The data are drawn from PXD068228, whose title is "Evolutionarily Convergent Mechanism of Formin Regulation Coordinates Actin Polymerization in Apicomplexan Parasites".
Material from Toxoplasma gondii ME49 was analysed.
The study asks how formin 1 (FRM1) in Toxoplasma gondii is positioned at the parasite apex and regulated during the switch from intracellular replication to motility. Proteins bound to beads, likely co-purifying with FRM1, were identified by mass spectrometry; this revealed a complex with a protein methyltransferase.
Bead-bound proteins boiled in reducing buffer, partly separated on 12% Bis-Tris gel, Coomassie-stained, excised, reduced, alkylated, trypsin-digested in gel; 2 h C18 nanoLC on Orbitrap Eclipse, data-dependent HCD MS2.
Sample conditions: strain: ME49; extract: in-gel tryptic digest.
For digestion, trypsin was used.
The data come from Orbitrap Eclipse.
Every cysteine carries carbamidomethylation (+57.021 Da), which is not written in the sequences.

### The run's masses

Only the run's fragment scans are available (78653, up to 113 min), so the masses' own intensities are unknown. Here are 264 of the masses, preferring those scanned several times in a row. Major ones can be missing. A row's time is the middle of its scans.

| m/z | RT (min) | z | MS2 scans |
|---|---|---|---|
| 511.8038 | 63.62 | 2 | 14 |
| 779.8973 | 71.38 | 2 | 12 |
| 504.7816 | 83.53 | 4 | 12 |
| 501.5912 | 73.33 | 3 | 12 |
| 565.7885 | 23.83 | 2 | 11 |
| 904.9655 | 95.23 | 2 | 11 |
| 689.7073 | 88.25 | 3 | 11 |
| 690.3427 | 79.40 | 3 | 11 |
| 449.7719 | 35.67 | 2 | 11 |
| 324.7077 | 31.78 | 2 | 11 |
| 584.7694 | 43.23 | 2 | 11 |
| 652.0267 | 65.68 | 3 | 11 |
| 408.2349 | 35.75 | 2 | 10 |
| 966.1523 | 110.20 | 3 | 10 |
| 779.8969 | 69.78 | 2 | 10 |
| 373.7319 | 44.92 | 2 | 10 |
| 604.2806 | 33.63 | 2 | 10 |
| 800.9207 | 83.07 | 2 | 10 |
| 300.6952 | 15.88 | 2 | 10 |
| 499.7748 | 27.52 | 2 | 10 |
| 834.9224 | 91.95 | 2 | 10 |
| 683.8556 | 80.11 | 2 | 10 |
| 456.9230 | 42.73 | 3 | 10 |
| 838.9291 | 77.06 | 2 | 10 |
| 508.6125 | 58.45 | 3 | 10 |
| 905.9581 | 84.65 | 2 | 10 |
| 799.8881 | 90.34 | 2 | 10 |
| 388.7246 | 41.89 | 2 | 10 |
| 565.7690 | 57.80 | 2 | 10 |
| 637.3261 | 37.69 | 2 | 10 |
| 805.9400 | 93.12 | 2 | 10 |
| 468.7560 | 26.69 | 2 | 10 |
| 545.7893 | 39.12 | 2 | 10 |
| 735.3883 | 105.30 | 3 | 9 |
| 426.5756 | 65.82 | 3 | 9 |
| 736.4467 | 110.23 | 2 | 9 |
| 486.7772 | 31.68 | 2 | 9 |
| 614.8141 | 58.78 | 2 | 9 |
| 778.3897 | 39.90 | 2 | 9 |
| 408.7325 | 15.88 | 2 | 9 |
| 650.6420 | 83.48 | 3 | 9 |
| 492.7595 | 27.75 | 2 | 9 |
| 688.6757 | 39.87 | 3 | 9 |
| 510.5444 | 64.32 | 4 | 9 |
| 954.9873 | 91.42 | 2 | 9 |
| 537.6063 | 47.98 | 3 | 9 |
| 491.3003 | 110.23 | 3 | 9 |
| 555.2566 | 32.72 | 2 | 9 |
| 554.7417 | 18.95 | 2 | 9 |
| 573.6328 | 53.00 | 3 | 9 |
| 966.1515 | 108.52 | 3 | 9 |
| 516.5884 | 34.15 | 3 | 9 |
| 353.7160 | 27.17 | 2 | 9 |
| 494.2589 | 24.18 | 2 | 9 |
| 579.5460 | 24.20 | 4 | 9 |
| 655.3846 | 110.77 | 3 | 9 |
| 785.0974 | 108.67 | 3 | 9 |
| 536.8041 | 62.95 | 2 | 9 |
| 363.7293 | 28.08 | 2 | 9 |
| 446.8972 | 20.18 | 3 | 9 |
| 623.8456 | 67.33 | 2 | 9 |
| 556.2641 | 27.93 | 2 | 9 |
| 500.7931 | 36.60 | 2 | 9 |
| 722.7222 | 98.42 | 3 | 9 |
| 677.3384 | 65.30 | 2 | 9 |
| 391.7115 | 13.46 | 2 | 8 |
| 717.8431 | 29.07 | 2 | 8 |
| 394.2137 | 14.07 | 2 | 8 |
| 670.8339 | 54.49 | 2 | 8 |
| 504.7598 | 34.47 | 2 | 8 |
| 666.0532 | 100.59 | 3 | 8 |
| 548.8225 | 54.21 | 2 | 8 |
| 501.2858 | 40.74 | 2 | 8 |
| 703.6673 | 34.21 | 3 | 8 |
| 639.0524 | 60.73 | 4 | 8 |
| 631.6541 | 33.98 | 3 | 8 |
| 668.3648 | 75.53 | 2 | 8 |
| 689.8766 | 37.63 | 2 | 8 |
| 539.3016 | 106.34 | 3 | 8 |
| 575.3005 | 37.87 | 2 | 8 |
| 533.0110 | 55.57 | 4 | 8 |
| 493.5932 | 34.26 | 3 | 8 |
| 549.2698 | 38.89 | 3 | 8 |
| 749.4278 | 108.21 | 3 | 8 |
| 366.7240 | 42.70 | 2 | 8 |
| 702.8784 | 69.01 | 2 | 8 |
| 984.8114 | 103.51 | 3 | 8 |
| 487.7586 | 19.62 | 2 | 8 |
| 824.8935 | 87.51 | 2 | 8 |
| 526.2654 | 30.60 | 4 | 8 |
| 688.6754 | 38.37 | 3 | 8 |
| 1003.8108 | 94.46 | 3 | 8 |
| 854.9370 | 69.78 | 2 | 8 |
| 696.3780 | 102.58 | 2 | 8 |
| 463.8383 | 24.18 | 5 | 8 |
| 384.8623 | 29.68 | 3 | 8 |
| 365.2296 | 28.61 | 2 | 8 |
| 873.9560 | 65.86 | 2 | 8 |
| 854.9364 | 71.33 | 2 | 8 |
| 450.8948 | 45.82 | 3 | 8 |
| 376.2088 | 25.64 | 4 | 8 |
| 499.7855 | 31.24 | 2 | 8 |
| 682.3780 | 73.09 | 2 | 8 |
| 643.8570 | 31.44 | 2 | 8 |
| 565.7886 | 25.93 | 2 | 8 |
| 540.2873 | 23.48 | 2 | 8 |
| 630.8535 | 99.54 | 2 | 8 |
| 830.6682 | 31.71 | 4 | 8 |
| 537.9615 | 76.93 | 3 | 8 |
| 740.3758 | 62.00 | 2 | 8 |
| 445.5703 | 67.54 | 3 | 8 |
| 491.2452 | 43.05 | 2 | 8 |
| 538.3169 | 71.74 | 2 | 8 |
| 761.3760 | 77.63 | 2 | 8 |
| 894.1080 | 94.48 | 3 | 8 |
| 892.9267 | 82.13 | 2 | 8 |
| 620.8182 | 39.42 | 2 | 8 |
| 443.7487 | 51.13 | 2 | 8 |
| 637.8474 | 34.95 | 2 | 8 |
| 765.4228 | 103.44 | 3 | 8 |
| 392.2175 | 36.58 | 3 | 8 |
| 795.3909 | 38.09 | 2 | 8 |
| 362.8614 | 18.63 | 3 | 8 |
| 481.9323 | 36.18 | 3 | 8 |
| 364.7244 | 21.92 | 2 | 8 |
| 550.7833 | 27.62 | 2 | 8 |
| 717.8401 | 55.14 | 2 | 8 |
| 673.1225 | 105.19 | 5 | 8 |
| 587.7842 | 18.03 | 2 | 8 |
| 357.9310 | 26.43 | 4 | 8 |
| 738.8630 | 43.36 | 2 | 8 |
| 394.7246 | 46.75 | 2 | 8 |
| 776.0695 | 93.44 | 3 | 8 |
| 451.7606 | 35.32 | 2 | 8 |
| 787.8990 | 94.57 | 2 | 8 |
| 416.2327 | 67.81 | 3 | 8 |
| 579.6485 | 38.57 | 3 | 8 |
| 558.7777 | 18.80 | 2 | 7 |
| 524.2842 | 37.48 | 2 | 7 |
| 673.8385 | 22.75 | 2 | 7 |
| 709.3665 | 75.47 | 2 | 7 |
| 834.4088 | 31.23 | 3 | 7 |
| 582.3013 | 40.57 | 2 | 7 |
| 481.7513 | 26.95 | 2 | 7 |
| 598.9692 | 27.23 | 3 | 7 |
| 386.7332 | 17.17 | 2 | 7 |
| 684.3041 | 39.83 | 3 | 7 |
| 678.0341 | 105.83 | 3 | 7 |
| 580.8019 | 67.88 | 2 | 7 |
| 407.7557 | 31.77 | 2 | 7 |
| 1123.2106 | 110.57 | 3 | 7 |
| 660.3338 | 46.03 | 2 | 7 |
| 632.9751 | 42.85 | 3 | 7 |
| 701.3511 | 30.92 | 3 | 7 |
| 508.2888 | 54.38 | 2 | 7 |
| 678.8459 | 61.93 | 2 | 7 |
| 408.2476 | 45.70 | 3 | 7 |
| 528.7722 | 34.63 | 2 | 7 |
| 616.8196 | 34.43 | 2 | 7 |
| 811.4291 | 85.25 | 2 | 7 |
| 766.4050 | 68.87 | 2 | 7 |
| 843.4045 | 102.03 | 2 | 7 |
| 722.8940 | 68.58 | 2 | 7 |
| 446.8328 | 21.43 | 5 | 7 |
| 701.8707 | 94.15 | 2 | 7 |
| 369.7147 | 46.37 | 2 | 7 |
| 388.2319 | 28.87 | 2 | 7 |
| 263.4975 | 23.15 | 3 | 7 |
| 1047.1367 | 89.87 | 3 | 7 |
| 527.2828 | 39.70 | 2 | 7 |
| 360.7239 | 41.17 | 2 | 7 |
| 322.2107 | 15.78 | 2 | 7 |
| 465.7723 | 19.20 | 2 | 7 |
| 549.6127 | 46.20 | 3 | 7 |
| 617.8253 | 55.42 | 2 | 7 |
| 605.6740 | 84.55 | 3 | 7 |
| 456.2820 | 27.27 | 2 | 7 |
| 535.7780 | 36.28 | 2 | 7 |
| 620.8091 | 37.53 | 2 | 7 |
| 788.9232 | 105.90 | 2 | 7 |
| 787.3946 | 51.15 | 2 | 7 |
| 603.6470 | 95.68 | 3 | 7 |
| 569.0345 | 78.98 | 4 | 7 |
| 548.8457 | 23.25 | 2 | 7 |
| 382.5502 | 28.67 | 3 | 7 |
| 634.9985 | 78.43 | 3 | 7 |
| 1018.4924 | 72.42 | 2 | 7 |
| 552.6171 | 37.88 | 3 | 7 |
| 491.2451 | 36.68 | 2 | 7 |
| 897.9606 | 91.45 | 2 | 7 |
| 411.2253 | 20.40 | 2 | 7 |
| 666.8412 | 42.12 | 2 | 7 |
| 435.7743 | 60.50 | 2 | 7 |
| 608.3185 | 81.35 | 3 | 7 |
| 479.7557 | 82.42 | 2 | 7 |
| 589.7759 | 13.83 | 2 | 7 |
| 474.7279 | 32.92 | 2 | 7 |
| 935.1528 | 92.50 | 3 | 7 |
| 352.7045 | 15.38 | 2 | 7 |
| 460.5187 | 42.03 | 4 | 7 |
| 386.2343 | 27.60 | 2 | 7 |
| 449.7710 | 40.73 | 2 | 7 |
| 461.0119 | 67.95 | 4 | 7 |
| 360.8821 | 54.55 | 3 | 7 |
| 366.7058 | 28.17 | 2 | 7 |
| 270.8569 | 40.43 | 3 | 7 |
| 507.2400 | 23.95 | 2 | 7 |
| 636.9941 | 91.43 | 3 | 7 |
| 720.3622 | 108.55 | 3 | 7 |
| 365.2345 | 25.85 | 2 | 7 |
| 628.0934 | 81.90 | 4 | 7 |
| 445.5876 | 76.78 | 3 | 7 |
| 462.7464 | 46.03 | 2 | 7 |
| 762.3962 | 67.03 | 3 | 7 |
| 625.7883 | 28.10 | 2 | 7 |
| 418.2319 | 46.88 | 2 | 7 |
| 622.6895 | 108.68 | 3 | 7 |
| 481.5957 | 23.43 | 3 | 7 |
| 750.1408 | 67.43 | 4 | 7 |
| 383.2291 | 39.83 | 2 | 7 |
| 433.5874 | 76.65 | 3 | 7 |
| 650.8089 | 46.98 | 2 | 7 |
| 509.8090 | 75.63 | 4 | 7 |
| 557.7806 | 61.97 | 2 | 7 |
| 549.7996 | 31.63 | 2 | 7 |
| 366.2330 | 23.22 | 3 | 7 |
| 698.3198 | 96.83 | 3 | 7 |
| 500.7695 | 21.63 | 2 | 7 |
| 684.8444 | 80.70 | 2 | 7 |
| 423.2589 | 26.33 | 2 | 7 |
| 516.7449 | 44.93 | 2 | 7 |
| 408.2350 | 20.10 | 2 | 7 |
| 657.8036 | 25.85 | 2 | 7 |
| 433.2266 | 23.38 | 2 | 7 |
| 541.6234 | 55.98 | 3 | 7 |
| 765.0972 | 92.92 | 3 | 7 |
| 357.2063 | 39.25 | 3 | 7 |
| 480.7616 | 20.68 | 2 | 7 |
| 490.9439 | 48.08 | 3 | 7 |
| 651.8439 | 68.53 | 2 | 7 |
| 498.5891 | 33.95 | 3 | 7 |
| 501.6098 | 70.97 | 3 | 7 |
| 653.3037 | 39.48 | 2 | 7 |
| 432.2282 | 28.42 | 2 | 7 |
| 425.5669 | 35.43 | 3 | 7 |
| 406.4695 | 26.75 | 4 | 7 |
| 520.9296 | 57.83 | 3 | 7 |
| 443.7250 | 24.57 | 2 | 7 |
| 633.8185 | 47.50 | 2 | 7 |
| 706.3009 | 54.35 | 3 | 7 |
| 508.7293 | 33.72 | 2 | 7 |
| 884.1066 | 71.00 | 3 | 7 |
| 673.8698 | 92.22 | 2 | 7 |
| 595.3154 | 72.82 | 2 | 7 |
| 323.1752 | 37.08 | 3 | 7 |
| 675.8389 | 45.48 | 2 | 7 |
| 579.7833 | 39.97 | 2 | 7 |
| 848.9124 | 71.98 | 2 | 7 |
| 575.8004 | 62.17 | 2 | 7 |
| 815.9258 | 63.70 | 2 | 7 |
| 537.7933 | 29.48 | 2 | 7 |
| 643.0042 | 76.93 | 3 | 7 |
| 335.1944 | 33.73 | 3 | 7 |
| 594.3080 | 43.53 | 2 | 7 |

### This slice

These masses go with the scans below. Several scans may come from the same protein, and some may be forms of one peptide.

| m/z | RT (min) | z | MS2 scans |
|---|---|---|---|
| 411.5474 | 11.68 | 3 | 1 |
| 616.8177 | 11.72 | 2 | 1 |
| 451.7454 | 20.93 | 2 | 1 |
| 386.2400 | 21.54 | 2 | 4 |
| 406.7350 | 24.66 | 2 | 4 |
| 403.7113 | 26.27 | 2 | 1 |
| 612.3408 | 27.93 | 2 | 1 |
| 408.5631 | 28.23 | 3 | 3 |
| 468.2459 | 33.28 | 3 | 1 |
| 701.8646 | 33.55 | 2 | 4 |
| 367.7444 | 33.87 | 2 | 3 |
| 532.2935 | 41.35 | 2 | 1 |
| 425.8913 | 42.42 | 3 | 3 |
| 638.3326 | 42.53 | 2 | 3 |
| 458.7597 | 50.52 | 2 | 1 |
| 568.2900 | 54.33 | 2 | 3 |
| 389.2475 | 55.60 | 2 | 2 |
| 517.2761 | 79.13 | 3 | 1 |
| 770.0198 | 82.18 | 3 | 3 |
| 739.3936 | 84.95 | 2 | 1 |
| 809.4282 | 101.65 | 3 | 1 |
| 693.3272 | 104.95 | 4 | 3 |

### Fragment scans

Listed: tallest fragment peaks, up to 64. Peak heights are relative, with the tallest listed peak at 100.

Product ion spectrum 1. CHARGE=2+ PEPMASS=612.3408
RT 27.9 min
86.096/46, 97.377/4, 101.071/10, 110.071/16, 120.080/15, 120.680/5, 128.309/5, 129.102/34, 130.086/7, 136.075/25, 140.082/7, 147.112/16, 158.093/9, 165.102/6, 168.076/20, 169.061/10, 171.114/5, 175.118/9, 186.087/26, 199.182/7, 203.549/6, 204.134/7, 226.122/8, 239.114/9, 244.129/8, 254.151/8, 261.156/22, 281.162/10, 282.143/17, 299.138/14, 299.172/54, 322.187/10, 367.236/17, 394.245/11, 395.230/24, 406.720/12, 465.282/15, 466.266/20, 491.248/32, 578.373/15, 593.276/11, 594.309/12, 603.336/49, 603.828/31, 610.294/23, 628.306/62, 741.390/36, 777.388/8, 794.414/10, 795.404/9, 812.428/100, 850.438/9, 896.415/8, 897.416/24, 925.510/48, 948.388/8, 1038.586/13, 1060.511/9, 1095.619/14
Fragment matches:
imm. L/I: 86.096
a1: 101.071
imm. H: 110.071
y1-H2O: 129.102
y1-NH3: 130.086
y1: 147.112
a2: 158.093
b2-H2O: 168.076
b2-NH3: 169.061
int. GL: 171.114
b2: 186.087
int. HT: 239.114
y2-NH3: 244.129
y2: 261.156
b3-H2O: 281.162
b3-NH3: 282.143
b3: 299.172
int. AIH: 322.187
b4-H2O: 394.245
b4-NH3: 395.230
y7 2+: 406.720
b5-H2O: 465.282
b5-NH3: 466.266
y4: 491.248
b6-H2O: 578.373
precursor-H2O 2+: 603.336
precursor-NH3 2+: 603.828
y5-H2O: 610.294
y5: 628.306
y6: 741.390
y7-H2O: 794.414
y7-NH3: 795.404
y7: 812.428
y8: 925.510
y9: 1038.586
y10: 1095.619
Candidate peptides:
1. QGLIAIHTENK (0.99)
Source protein: CAAX prenyl protease (TGME49_221170, A0A125YGE3)

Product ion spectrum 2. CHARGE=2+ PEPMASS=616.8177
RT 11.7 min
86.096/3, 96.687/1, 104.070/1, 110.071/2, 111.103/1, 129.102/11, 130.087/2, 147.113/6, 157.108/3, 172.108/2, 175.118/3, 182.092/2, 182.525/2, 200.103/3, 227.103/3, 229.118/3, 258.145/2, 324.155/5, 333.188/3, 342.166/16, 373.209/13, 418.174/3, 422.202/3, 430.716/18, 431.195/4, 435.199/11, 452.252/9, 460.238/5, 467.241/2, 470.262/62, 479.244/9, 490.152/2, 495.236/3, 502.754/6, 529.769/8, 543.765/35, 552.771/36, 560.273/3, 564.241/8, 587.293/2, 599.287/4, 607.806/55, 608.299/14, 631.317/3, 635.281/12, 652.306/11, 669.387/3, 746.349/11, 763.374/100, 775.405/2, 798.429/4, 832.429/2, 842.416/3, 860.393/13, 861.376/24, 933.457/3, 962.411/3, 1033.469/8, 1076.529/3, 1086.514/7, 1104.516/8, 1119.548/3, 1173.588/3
Fragment matches:
y1-H2O: 129.102
y1-NH3: 130.087
y1: 147.113
int. PE: 227.103
y2-H2O: 258.145
int. PPE: 324.155
y3: 373.209
b3-NH3: 418.174
b7-NH3 2+: 422.202
b7 2+: 430.716
b3: 435.199
y4-H2O: 452.252
y4: 470.262
b8 2+: 479.244
b9 2+: 543.765
b4: 564.241
precursor-H2O 2+: 607.806
precursor-NH3 2+: 608.299
b5: 635.281
y6: 669.387
b6-NH3: 746.349
b6: 763.374
y7: 798.429
b7-H2O: 842.416
y9: 1076.529
b9: 1086.514
Candidate peptides:
1. RYDEAKPPEK (0.99)
Source protein: CAAX prenyl protease (TGME49_221170, A0A125YGE3)

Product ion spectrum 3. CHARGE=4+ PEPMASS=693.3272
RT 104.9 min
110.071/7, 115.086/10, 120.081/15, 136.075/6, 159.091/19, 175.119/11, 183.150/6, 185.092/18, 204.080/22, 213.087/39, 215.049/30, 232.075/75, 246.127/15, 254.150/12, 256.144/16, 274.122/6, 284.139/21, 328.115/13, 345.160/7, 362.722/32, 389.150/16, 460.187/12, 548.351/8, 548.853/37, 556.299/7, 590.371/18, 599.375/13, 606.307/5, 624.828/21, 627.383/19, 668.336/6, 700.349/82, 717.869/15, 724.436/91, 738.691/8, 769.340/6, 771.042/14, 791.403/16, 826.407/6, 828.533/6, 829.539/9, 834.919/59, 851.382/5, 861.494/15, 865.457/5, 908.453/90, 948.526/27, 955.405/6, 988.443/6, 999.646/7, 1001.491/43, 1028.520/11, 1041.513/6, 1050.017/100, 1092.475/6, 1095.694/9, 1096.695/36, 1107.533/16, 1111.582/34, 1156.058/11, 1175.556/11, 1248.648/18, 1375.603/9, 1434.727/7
Fragment matches:
imm. H: 110.071
imm. F: 120.081
imm. Y: 136.075
imm. W: 159.091
y1: 175.119
int. DP-CO: 185.092
a2: 204.080
int. DP: 213.087
b2: 232.075
int. CL-CO: 246.127
int. PW-CO: 256.144
int. CL: 274.122
int. PW: 284.139
int. DPD: 328.115
b3: 345.160
y6 2+: 362.722
int. CLD: 389.150
b4: 460.187
y9 2+: 556.299
y10 2+: 624.828
y5: 627.383
y16 3+: 700.349
y11 2+: 717.869
y6: 724.436
y17 3+: 738.691
y18 3+: 771.042
y12 2+: 791.403
y13-NH3 2+: 826.407
y13 2+: 834.919
y7: 861.494
y14 2+: 908.453
y8: 948.526
b8: 955.405
y15 2+: 1001.491
y16-NH3 2+: 1041.513
y16 2+: 1050.017
y17 2+: 1107.533
y9: 1111.582
y18 2+: 1156.058
y10: 1248.648
y11: 1434.727
Candidate peptides:
1. ACLDPDPWFSFWHYSHPPLLER (0.99)
Source protein: CAAX prenyl protease (TGME49_221170, A0A125YGE3)

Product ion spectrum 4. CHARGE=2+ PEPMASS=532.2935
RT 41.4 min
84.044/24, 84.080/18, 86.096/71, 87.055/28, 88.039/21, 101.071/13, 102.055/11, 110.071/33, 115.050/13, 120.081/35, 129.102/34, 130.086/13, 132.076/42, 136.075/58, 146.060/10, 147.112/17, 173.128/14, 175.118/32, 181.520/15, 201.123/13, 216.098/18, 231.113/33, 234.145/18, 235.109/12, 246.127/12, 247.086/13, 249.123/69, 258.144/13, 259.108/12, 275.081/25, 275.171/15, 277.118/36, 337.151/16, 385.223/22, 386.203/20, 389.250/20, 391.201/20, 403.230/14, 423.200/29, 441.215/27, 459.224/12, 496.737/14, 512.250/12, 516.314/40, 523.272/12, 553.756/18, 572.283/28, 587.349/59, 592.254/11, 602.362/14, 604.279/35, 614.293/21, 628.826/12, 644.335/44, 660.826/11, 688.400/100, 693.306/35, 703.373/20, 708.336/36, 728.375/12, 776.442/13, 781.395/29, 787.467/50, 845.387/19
Fragment matches:
imm. E-H2O: 84.044
imm. K-NH3: 84.080
imm. L/I: 86.096
imm. Q: 101.071
a1: 102.055
imm. F: 120.081
y1-H2O: 129.102
y1-NH3: 130.086
y1: 147.112
a2: 249.123
y2-NH3: 258.144
b2-H2O: 259.108
y2: 275.171
b2: 277.118
y3-NH3: 386.203
y3: 403.230
b4-H2O: 459.224
y4: 516.314
y5: 587.349
y6: 688.400
y7: 787.467
Candidate peptides:
1. EFVTALQQK (0.99)
Source protein: Transmembrane protein (TGME49_271270, S8GJ09)

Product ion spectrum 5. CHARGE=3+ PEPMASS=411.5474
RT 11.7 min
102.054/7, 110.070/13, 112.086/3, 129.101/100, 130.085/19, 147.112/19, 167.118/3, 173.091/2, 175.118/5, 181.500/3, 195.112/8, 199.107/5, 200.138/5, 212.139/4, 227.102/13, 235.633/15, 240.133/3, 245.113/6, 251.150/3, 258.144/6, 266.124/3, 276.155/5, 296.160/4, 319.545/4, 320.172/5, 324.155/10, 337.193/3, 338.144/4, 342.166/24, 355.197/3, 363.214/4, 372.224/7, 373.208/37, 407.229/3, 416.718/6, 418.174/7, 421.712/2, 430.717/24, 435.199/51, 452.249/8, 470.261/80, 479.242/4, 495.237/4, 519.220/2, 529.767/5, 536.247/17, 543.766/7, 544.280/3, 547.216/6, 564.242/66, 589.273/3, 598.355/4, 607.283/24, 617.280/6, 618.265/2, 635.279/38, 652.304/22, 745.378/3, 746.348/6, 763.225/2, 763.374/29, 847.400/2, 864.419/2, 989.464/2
The same neutral mass as scan 2, in a different charge state and at about the same time. The peaks in common include that scan's b5, b6, b7 2+, b8 2+, b9 2+, y1, y3 and y4.
Fragment matches:
imm. E: 102.054
imm. R-NH3: 112.086
y1-H2O: 129.101
y1-NH3: 130.085
y1: 147.112
int. PP-CO: 167.118
int. PP: 195.112
int. PE-CO: 199.107
int. AK: 200.138
int. PE: 227.102
y4 2+: 235.633
y2-H2O: 258.144
y2: 276.155
b2: 320.172
int. PPE: 324.155
y3-H2O: 355.197
y3: 373.208
b3-NH3: 418.174
b7-H2O 2+: 421.712
b7 2+: 430.717
b3: 435.199
y4-H2O: 452.249
y4: 470.261
b8 2+: 479.242
a4: 536.247
b9 2+: 543.766
b4-NH3: 547.216
b4: 564.242
y5: 598.355
a5: 607.283
b5: 635.279
b6-NH3: 746.348
b6: 763.374
Candidate peptides:
1. RYDEAKPPEK (0.99)
Source protein: CAAX prenyl protease (TGME49_221170, A0A125YGE3)

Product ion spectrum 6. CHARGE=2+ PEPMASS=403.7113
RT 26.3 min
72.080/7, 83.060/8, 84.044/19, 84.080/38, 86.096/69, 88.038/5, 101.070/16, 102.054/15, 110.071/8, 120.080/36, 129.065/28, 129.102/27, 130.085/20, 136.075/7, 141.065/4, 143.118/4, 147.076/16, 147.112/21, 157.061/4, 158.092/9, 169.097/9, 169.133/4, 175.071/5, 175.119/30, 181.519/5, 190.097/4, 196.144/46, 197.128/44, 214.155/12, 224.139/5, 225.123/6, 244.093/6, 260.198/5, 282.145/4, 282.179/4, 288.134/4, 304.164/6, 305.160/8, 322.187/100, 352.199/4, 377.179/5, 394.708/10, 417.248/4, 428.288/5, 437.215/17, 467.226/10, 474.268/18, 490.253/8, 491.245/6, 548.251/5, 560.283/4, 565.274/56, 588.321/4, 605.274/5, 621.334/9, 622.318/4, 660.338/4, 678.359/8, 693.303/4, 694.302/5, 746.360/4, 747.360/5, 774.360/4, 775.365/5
Fragment matches:
imm. E-H2O: 84.044
imm. L/I: 86.096
a1: 101.070
imm. E: 102.054
imm. F: 120.080
a2: 158.092
y1: 175.119
y2: 304.164
a3: 305.160
precursor-H2O 2+: 394.708
y3: 417.248
y4: 474.268
y5: 621.334
y6-H2O: 660.338
y6: 678.359
Candidate peptides:
1. QGFGIER (0.95)
Source protein: DNA-directed RNA polymerase subunit (POLR3A, A0A125YX49)

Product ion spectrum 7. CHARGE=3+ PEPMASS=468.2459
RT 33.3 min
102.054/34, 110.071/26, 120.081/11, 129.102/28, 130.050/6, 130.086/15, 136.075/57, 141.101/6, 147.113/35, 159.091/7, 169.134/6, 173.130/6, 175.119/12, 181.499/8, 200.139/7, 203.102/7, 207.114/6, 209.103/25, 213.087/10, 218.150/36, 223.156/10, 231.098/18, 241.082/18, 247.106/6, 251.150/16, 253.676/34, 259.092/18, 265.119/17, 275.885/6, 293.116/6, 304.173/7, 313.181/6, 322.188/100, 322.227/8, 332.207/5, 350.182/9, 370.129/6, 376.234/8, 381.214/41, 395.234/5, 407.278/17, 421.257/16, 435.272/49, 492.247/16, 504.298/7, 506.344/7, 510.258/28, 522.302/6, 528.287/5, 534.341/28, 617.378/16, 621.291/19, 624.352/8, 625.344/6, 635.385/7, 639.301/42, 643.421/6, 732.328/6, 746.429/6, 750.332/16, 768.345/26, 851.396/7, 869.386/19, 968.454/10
Fragment matches:
imm. E: 102.054
imm. H: 110.071
y1-H2O: 129.102
y1-NH3: 130.086
imm. Y: 136.075
y1: 147.113
y2-H2O: 200.139
int. TE-CO: 203.102
int. AH: 209.103
int. TE-H2O: 213.087
y2: 218.150
int. HL-CO: 223.156
int. TE: 231.098
int. EE-H2O: 241.082
int. HL: 251.150
int. EE: 259.092
int. EY-CO: 265.119
int. EY: 293.116
b3-H2O: 304.173
b3: 322.188
y3: 381.214
a4: 407.278
int. AHLV: 421.257
b4: 435.272
y4-H2O: 492.247
a5: 506.344
y4: 510.258
b5: 534.341
b6-H2O: 617.378
y5-H2O: 621.291
b6: 635.385
y5: 639.301
b7-H2O: 746.429
y6-H2O: 750.332
y6: 768.345
y7: 869.386
y8: 968.454
Candidate peptides:
1. LAHLVTEEEYAK (0.99)
Source protein: CAAX prenyl protease (TGME49_221170, A0A125YGE3)

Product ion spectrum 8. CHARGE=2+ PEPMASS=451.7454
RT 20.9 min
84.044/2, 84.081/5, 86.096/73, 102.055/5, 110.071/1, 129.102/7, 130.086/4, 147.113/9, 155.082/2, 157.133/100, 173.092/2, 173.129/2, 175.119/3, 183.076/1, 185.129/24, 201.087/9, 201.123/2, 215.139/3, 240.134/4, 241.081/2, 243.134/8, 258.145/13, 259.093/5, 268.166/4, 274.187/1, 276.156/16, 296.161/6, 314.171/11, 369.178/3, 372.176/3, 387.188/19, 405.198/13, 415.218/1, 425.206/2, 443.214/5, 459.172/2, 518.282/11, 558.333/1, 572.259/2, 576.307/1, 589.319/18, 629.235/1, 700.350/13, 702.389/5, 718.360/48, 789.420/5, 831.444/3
Fragment matches:
imm. E-H2O: 84.044
imm. K-NH3: 84.081
imm. L/I: 86.096
imm. E: 102.055
y1-H2O: 129.102
y1-NH3: 130.086
y1: 147.113
a2: 157.133
int. EA-CO: 173.092
int. EA-H2O: 183.076
b2: 185.129
int. EA: 201.087
int. IE-CO: 215.139
int. EE-H2O: 241.081
int. IE: 243.134
y2-H2O: 258.145
int. EE: 259.093
y2: 276.156
b3-H2O: 296.161
b3: 314.171
int. IEE: 372.176
y3-H2O: 387.188
y3: 405.198
int. EAIE: 443.214
y4: 518.282
y5: 589.319
y6-H2O: 700.350
y6: 718.360
y7: 831.444
Candidate peptides:
1. AIEAIEEK (0.99)
Source protein: CAAX prenyl protease (TGME49_221170, A0A125YGE3)

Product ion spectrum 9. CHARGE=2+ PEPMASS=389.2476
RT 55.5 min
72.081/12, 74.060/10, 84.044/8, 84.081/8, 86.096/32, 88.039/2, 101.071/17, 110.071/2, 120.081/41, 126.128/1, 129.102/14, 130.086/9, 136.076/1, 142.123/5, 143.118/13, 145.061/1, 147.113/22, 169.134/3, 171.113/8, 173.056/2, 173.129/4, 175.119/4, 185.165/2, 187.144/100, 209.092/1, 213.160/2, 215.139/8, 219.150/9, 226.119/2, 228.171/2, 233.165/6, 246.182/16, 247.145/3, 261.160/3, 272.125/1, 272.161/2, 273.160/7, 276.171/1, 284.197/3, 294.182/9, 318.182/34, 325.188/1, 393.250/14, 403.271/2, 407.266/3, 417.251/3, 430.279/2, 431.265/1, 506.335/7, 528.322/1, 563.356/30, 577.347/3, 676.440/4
Fragment matches:
imm. V: 72.081
a1: 74.060
imm. K-NH3: 84.081
imm. L/I: 86.096
imm. F: 120.081
y1-H2O: 129.102
y1-NH3: 130.086
int. LG-CO: 143.118
y1: 147.113
int. LG: 171.113
a2: 187.144
b2: 215.139
int. FV-CO: 219.150
y2-H2O: 228.171
int. IF-CO: 233.165
y2: 246.182
int. FV: 247.145
int. IF: 261.160
b3: 272.161
int. LGI: 284.197
int. GIF: 318.182
y3: 393.250
int. GIFV: 417.251
int. LGIF: 431.265
y4: 506.335
y5: 563.356
y6: 676.440
Candidate peptides:
1. TLGIFVK (0.99)
Source protein: CAAX prenyl protease (TGME49_221170, A0A125YGE3)

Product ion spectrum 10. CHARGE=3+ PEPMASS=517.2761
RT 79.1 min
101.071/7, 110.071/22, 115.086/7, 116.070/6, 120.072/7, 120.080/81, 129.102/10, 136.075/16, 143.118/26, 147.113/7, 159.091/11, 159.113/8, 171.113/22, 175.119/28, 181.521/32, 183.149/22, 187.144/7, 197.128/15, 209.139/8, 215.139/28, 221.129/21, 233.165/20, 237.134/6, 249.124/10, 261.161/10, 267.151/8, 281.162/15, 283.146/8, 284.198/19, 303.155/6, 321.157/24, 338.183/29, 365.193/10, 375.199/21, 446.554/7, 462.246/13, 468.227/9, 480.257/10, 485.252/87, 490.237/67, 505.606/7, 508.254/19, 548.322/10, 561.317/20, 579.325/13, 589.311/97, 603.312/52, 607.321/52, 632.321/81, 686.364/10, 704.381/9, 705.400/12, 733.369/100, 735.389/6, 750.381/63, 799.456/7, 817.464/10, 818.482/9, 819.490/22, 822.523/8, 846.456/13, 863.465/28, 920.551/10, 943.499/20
Fragment matches:
imm. Q: 101.071
imm. H: 110.071
imm. F: 120.080
imm. Y: 136.075
y1: 175.119
int. VP: 197.128
int. HV-CO: 209.139
a2: 215.139
int. TF-CO: 221.129
int. HV: 237.134
int. TF: 249.124
y2-NH3: 321.157
y2: 338.183
int. QHV: 365.193
int. QHVP: 462.246
y3-NH3: 468.227
a4: 480.257
y3: 485.252
b4: 508.254
a5: 579.325
b5-H2O: 589.311
b5: 607.321
y4: 632.321
b6-H2O: 686.364
b6: 704.381
y5: 733.369
b7-H2O: 799.456
b7: 817.464
y6: 846.456
y7: 943.499
Candidate peptides:
1. ELQHVPITFFYR (0.99)
Source protein: Transmembrane protein (TGME49_271270, S8GJ09)

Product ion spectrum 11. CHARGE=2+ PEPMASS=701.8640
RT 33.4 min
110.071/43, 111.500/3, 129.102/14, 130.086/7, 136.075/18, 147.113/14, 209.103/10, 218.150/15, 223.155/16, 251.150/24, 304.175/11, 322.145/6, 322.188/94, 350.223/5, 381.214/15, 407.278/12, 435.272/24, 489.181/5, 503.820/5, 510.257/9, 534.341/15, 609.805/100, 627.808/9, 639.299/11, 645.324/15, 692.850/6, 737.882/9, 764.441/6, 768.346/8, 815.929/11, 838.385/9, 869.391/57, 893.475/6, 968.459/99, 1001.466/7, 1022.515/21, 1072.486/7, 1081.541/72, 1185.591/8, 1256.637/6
The same neutral mass as scan 7, at another charge and at about the same time. The peaks in common include scan 7's y1, y2, y3, y4, y5, y6, y7 and y8.
Fragment matches:
imm. H: 110.071
y1-H2O: 129.102
y1-NH3: 130.086
imm. Y: 136.075
y1: 147.113
int. AH: 209.103
y2: 218.150
int. HL-CO: 223.155
int. HL: 251.150
b3-H2O: 304.175
b3: 322.188
y3: 381.214
a4: 407.278
b4: 435.272
int. TEEE: 489.181
y4: 510.257
b5: 534.341
y10 2+: 609.805
y5: 639.299
y11 2+: 645.324
y6: 768.346
y7: 869.391
b8: 893.475
y8: 968.459
b9: 1022.515
y9: 1081.541
b10: 1185.591
Candidate peptides:
1. LAHLVTEEEYAK (0.99)
Source protein: CAAX prenyl protease (TGME49_221170, A0A125YGE3)

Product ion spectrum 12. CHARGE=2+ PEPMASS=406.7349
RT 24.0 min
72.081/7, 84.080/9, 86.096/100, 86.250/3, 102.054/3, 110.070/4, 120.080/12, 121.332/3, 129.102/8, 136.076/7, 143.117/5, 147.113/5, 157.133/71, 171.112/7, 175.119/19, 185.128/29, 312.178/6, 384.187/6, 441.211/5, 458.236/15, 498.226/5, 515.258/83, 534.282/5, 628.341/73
Fragment matches:
imm. L/I: 86.096
imm. E: 102.054
int. LG-CO: 143.117
a2: 157.133
int. LG: 171.112
y1: 175.119
b2: 185.128
y3-NH3: 384.187
y4-NH3: 441.211
y4: 458.236
y5-NH3: 498.226
y5: 515.258
y6: 628.341
Candidate peptides:
1. ALLGGPER (0.90)
Source protein: Transmembrane protein (TGME49_271270, S8GJ09)

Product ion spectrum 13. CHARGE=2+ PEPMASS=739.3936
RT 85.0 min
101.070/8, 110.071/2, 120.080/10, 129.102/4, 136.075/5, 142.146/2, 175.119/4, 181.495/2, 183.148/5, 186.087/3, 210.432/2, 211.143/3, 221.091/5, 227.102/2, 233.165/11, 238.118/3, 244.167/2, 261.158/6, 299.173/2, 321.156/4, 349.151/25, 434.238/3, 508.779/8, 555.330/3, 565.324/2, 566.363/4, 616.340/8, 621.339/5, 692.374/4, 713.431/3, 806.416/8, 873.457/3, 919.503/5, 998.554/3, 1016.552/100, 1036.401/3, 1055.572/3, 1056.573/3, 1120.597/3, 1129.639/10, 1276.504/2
Fragment matches:
imm. Q: 101.070
imm. F: 120.080
imm. Y: 136.075
y1: 175.119
int. LP-CO: 183.148
int. GQ: 186.087
int. LP: 211.143
b2: 221.091
int. FL-CO: 233.165
int. FL: 261.158
int. GQL: 299.173
a3: 321.156
b3: 349.151
y9 2+: 508.779
y10 2+: 565.324
y5: 621.339
y6: 692.374
y7: 806.416
y8: 919.503
y9: 1016.552
y10: 1129.639
Candidate peptides:
1. YGQLPLNAAFLDR (0.99)
Source protein: Transmembrane protein (TGME49_271270, S8GJ09)

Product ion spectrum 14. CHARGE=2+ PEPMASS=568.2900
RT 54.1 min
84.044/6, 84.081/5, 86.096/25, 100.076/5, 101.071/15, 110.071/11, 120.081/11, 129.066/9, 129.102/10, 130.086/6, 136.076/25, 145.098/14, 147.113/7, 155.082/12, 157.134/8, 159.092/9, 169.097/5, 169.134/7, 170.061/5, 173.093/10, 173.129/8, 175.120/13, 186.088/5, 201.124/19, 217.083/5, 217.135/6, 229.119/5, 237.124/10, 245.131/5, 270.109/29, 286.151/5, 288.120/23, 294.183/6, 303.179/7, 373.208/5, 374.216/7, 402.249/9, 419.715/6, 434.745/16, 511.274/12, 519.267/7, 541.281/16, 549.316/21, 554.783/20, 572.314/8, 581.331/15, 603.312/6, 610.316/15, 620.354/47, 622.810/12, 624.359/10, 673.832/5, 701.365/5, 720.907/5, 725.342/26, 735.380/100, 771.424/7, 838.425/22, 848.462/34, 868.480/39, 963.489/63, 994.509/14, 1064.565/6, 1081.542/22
Fragment matches:
imm. Q-NH3: 84.044
imm. L/I: 86.096
imm. Q: 101.071
imm. F: 120.081
a2: 145.098
b2-H2O: 155.082
b2: 173.093
y1: 175.120
int. DI-CO: 201.124
int. TD: 217.083
int. DI: 229.119
b3-H2O: 270.109
y2-NH3: 286.151
b3: 288.120
y2: 303.179
y3: 402.249
y4: 549.316
y5: 620.354
y6: 735.380
y7: 848.462
y8: 963.489
Candidate peptides:
1. ATDIDAFVQR (0.99)
Source protein: Transmembrane protein (TGME49_271270, S8GJ09)

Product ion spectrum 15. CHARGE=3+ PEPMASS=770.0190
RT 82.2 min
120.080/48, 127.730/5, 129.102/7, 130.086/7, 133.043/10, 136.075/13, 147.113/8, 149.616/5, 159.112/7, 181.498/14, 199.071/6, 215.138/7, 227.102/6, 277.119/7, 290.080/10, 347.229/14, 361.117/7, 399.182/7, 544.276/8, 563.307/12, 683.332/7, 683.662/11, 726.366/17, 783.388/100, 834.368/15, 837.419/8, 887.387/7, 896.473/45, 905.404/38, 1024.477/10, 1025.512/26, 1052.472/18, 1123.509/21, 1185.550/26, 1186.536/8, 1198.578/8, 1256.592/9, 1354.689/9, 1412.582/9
Fragment matches:
imm. F: 120.080
y1-H2O: 129.102
y1-NH3: 130.086
imm. C(cam): 133.043
imm. Y: 136.075
y1: 147.113
int. EF: 277.119
int. CE: 290.080
y3: 347.229
int. ACE: 361.117
y5: 563.307
y6: 726.366
y7: 783.388
b7: 834.368
b8-H2O: 887.387
y8: 896.473
b8: 905.404
a9: 1024.477
y9: 1025.512
b9: 1052.472
b10: 1123.509
y10: 1185.550
y11: 1256.592
b12: 1412.582
Candidate peptides:
1. KNEFEADAFACELGYSESLK (0.99)
Source protein: CAAX prenyl protease (TGME49_221170, A0A125YGE3)

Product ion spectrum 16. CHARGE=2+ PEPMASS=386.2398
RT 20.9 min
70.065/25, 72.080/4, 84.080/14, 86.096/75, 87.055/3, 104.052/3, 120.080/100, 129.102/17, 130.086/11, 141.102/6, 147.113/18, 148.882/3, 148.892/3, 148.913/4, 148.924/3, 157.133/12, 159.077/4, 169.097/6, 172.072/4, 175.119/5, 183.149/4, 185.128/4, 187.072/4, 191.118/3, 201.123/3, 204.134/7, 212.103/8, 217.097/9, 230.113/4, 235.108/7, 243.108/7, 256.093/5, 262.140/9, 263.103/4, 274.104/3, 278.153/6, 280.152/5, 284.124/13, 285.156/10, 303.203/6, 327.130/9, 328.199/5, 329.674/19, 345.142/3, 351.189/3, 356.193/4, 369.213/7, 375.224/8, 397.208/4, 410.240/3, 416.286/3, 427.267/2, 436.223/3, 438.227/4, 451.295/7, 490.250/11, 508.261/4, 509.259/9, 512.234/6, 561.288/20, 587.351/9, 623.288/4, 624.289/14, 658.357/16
Fragment matches:
imm. V: 72.080
imm. K-NH3: 84.080
imm. L/I: 86.096
imm. N: 87.055
y1-H2O: 129.102
y1-NH3: 130.086
y1: 147.113
a2: 157.133
b2: 185.128
y2: 204.134
int. AGN: 243.108
int. GNL: 285.156
y3: 303.203
a4: 328.199
b4: 356.193
y4: 416.286
y6: 587.351
Candidate peptides:
1. LAGNLVGK (0.99)
Source protein: CAAX prenyl protease (TGME49_221170, A0A125YGE3)

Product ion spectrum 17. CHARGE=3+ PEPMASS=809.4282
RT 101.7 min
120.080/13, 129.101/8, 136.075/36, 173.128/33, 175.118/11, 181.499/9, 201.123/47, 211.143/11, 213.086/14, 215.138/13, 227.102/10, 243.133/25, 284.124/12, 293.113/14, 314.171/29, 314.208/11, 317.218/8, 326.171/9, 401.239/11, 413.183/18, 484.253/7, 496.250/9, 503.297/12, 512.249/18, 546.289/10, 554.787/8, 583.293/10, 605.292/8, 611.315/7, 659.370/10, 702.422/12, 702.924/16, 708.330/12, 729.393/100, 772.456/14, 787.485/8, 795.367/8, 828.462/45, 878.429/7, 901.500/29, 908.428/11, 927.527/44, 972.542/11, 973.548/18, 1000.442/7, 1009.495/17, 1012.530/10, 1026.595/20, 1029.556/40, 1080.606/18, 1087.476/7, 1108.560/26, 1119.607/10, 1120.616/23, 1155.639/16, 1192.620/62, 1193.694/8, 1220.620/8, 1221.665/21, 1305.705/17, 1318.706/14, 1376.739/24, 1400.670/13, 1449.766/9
Fragment matches:
y1-H2O: 129.101
imm. Y: 136.075
a2: 173.128
b2: 201.123
b3: 314.208
y3: 317.218
int. VPE: 326.171
b4: 401.239
int. PEW: 413.183
int. PNANV: 496.250
y4: 503.297
int. VPEW: 512.249
y6: 729.393
y7: 828.462
b9-NH3: 878.429
y8: 927.527
b10: 1009.495
y9: 1026.595
b11: 1108.560
y10: 1155.639
y11: 1318.706
b13: 1400.670
Candidate peptides:
1. TVISPDPNANVYEVVVPEWVAK (0.99)
Source protein: DNA-directed RNA polymerase subunit (POLR3A, A0A125YX49)
Probably co-isolated: IEALYQELLEIER/2 at m/z 809.94, with y1 175.118, b2 243.133, b3 314.171, y4 546.289, y5 659.370, y6 772.456, y7 901.500, y8 1029.556, y9 1192.620, y10 1305.705, y11 1376.739

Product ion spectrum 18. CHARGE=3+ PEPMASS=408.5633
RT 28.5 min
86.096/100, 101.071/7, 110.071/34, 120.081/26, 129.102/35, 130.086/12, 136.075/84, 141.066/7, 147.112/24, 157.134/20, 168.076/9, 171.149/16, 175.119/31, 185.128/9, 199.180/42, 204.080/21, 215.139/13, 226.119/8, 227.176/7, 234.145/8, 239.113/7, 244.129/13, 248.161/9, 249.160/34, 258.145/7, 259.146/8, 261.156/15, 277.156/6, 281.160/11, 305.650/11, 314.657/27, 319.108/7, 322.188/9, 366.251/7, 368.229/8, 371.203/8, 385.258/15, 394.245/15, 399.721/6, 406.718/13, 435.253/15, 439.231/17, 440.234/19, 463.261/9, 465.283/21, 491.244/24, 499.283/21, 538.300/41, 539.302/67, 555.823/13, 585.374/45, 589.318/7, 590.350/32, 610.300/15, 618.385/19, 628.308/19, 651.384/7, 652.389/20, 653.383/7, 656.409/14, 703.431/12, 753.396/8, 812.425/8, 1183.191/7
Same neutral mass as scan 1, in a different charge state. The peaks in common include scan 1's y1, y2, y4, y5, y7 and y7 2+.
Fragment matches:
imm. L/I: 86.096
a1: 101.071
imm. H: 110.071
y1-H2O: 129.102
y1-NH3: 130.086
y1: 147.112
b2-H2O: 168.076
y2-NH3: 244.129
y2: 261.156
b3-H2O: 281.160
y5-H2O 2+: 305.650
y5 2+: 314.657
int. AIH: 322.188
y6 2+: 371.203
b4-H2O: 394.245
y7 2+: 406.718
y8 2+: 463.261
b5-H2O: 465.283
y4: 491.244
y10-H2O 2+: 539.302
y5-H2O: 610.300
y5: 628.308
y7: 812.425
Candidate peptides:
1. QGLIAIHTENK (0.99)
Source protein: CAAX prenyl protease (TGME49_221170, A0A125YGE3)

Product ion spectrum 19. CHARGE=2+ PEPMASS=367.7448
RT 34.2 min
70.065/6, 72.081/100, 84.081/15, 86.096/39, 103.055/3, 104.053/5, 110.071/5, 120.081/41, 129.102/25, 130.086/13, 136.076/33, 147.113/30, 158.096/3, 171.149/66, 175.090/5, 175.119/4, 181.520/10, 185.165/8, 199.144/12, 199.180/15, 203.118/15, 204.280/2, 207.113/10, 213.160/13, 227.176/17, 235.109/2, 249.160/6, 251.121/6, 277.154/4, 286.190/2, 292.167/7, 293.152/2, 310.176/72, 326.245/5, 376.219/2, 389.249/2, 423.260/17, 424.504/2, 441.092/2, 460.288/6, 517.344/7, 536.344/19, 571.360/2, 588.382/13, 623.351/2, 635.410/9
Fragment matches: -
Candidate peptides: no reliable match

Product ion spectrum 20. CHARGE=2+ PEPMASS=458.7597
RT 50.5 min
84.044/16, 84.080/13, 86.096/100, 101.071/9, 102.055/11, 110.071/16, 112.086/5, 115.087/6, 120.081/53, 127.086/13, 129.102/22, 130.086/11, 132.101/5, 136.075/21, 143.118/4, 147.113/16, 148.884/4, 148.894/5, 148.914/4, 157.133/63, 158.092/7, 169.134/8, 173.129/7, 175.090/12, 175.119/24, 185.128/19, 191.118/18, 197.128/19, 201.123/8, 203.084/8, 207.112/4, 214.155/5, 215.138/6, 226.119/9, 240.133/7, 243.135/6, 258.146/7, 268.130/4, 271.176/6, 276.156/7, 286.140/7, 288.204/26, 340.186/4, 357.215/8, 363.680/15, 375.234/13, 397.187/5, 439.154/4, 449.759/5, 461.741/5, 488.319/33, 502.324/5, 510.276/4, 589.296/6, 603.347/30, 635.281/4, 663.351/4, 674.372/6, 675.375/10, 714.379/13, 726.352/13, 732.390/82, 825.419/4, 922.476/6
Fragment matches:
imm. E-H2O: 84.044
imm. L/I: 86.096
imm. E: 102.055
imm. R-NH3: 112.086
a2: 157.133
y1-NH3: 158.092
int. LS-CO: 173.129
y1: 175.119
b2: 185.128
int. LS: 201.123
int. LE-CO: 215.138
int. LE: 243.135
y2-NH3: 271.176
y2: 288.204
y3: 375.234
y4: 488.319
y5: 603.347
y6-H2O: 714.379
y6: 732.390
Candidate peptides:
1. ALEDLSIR (0.99)
Source protein: DNA-directed RNA polymerase subunit (POLR3A, A0A125YX49)

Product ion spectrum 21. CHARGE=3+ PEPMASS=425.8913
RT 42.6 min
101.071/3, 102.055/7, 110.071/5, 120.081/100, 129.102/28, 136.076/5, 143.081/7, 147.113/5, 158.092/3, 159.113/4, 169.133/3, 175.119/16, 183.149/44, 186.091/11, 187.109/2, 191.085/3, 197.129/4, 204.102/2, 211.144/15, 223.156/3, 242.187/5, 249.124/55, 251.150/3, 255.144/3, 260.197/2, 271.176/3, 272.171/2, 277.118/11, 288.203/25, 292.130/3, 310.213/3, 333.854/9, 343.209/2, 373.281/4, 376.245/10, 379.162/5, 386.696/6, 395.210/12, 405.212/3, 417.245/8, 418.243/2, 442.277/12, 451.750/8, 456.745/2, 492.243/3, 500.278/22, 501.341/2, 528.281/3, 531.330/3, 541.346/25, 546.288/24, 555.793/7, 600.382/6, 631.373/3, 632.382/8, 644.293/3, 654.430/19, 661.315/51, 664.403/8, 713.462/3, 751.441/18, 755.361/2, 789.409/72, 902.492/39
Fragment matches:
imm. E: 102.055
imm. F: 120.081
y1-NH3: 158.092
y1: 175.119
int. PL-CO: 183.149
int. PL: 211.144
int. LK: 242.187
a2: 249.124
y2-NH3: 271.176
b2: 277.118
y2: 288.203
y8 3+: 333.854
y6-NH3 2+: 386.696
y6 2+: 395.210
y3: 417.245
y7 2+: 451.750
y8 2+: 500.278
y4-H2O: 528.281
y4: 546.288
y9-H2O 2+: 555.793
y5-NH3: 644.293
y5: 661.315
y6: 789.409
y7: 902.492
Candidate peptides:
1. FEPLKDEELR (0.99)
Source protein: CAAX prenyl protease (TGME49_221170, A0A125YGE3)

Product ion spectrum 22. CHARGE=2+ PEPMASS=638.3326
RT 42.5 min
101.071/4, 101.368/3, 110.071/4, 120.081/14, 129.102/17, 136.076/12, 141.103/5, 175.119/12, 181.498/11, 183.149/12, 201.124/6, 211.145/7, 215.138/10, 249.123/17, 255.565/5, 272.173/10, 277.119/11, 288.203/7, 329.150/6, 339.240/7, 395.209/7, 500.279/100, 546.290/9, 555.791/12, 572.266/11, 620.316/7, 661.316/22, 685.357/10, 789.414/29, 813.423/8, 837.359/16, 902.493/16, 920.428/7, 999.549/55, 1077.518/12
Same neutral mass as scan 21, in a different charge state and at about the same time. Shared peaks include scan 21's y1, y2, y4, y5, y6, y6 2+, y7 and y8 2+.
Fragment matches:
imm. F: 120.081
y1: 175.119
int. PL-CO: 183.149
int. PL: 211.145
a2: 249.123
b2: 277.119
y2: 288.203
int. PLK: 339.240
y6 2+: 395.209
y8 2+: 500.279
y4: 546.290
y9-H2O 2+: 555.791
y5: 661.316
y6: 789.414
y7: 902.493
y8: 999.549
Candidate peptides:
1. FEPLKDEELR (0.99)
Source protein: CAAX prenyl protease (TGME49_221170, A0A125YGE3)
Probably co-isolated: KGEQEIQYTGTADCWK/3 at m/z 638.63, with b5 572.266, b6 685.357, y7 837.359, b9 1077.518

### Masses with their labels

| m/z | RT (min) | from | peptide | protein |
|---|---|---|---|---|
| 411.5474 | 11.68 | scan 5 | RYDEAKPPEK | CAAX prenyl protease (A0A125YGE3) |
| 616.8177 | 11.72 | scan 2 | RYDEAKPPEK | CAAX prenyl protease (A0A125YGE3) |
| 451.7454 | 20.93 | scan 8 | AIEAIEEK | CAAX prenyl protease (A0A125YGE3) |
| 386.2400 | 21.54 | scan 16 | LAGNLVGK | CAAX prenyl protease (A0A125YGE3) |
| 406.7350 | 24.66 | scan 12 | ALLGGPER | Transmembrane protein (S8GJ09) |
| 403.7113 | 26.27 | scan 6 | QGFGIER | POLR3A |
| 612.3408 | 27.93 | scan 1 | QGLIAIHTENK | CAAX prenyl protease (A0A125YGE3) |
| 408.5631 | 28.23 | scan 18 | QGLIAIHTENK | CAAX prenyl protease (A0A125YGE3) |
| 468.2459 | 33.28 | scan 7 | LAHLVTEEEYAK | CAAX prenyl protease (A0A125YGE3) |
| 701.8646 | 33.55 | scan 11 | LAHLVTEEEYAK | CAAX prenyl protease (A0A125YGE3) |
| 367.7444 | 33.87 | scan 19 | not assigned | - |
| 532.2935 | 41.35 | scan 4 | EFVTALQQK | Transmembrane protein (S8GJ09) |
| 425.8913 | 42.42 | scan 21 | FEPLKDEELR | CAAX prenyl protease (A0A125YGE3) |
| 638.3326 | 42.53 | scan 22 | FEPLKDEELR | CAAX prenyl protease (A0A125YGE3) |
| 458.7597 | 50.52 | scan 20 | ALEDLSIR | POLR3A |
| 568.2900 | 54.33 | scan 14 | ATDIDAFVQR | Transmembrane protein (S8GJ09) |
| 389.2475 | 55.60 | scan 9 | TLGIFVK | CAAX prenyl protease (A0A125YGE3) |
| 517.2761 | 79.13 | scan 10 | ELQHVPITFFYR | Transmembrane protein (S8GJ09) |
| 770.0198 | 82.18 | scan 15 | KNEFEADAFACELGYSESLK | CAAX prenyl protease (A0A125YGE3) |
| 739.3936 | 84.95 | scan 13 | YGQLPLNAAFLDR | Transmembrane protein (S8GJ09) |
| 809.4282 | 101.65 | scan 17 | TVISPDPNANVYEVVVPEWVAK | POLR3A |
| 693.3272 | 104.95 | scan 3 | ACLDPDPWFSFWHYSHPPLLER | CAAX prenyl protease (A0A125YGE3) |

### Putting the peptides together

- Scans 1, 2, 3, 5, 7, 8, 9, 11, 15, 16, 18, 21 and 22: 9 peptides of CAAX prenyl protease (TGME49_221170, A0A125YGE3). These scans cover residues 40-61, 99-106, 150-156, 217-226, 365-417 and 420-427 of its 432 residues.
- Scans 4, 10, 12, 13 and 14: 5 peptides of Transmembrane protein (TGME49_271270, S8GJ09). These scans cover residues 342-349, 592-600, 679-691, 699-708 and 776-787 of its 847 residues.
- Scans 6, 17 and 20: 3 peptides of DNA-directed RNA polymerase subunit (POLR3A, A0A125YX49). These scans cover residues 441-462, 953-960 and 1255-1261 of its 1746 residues.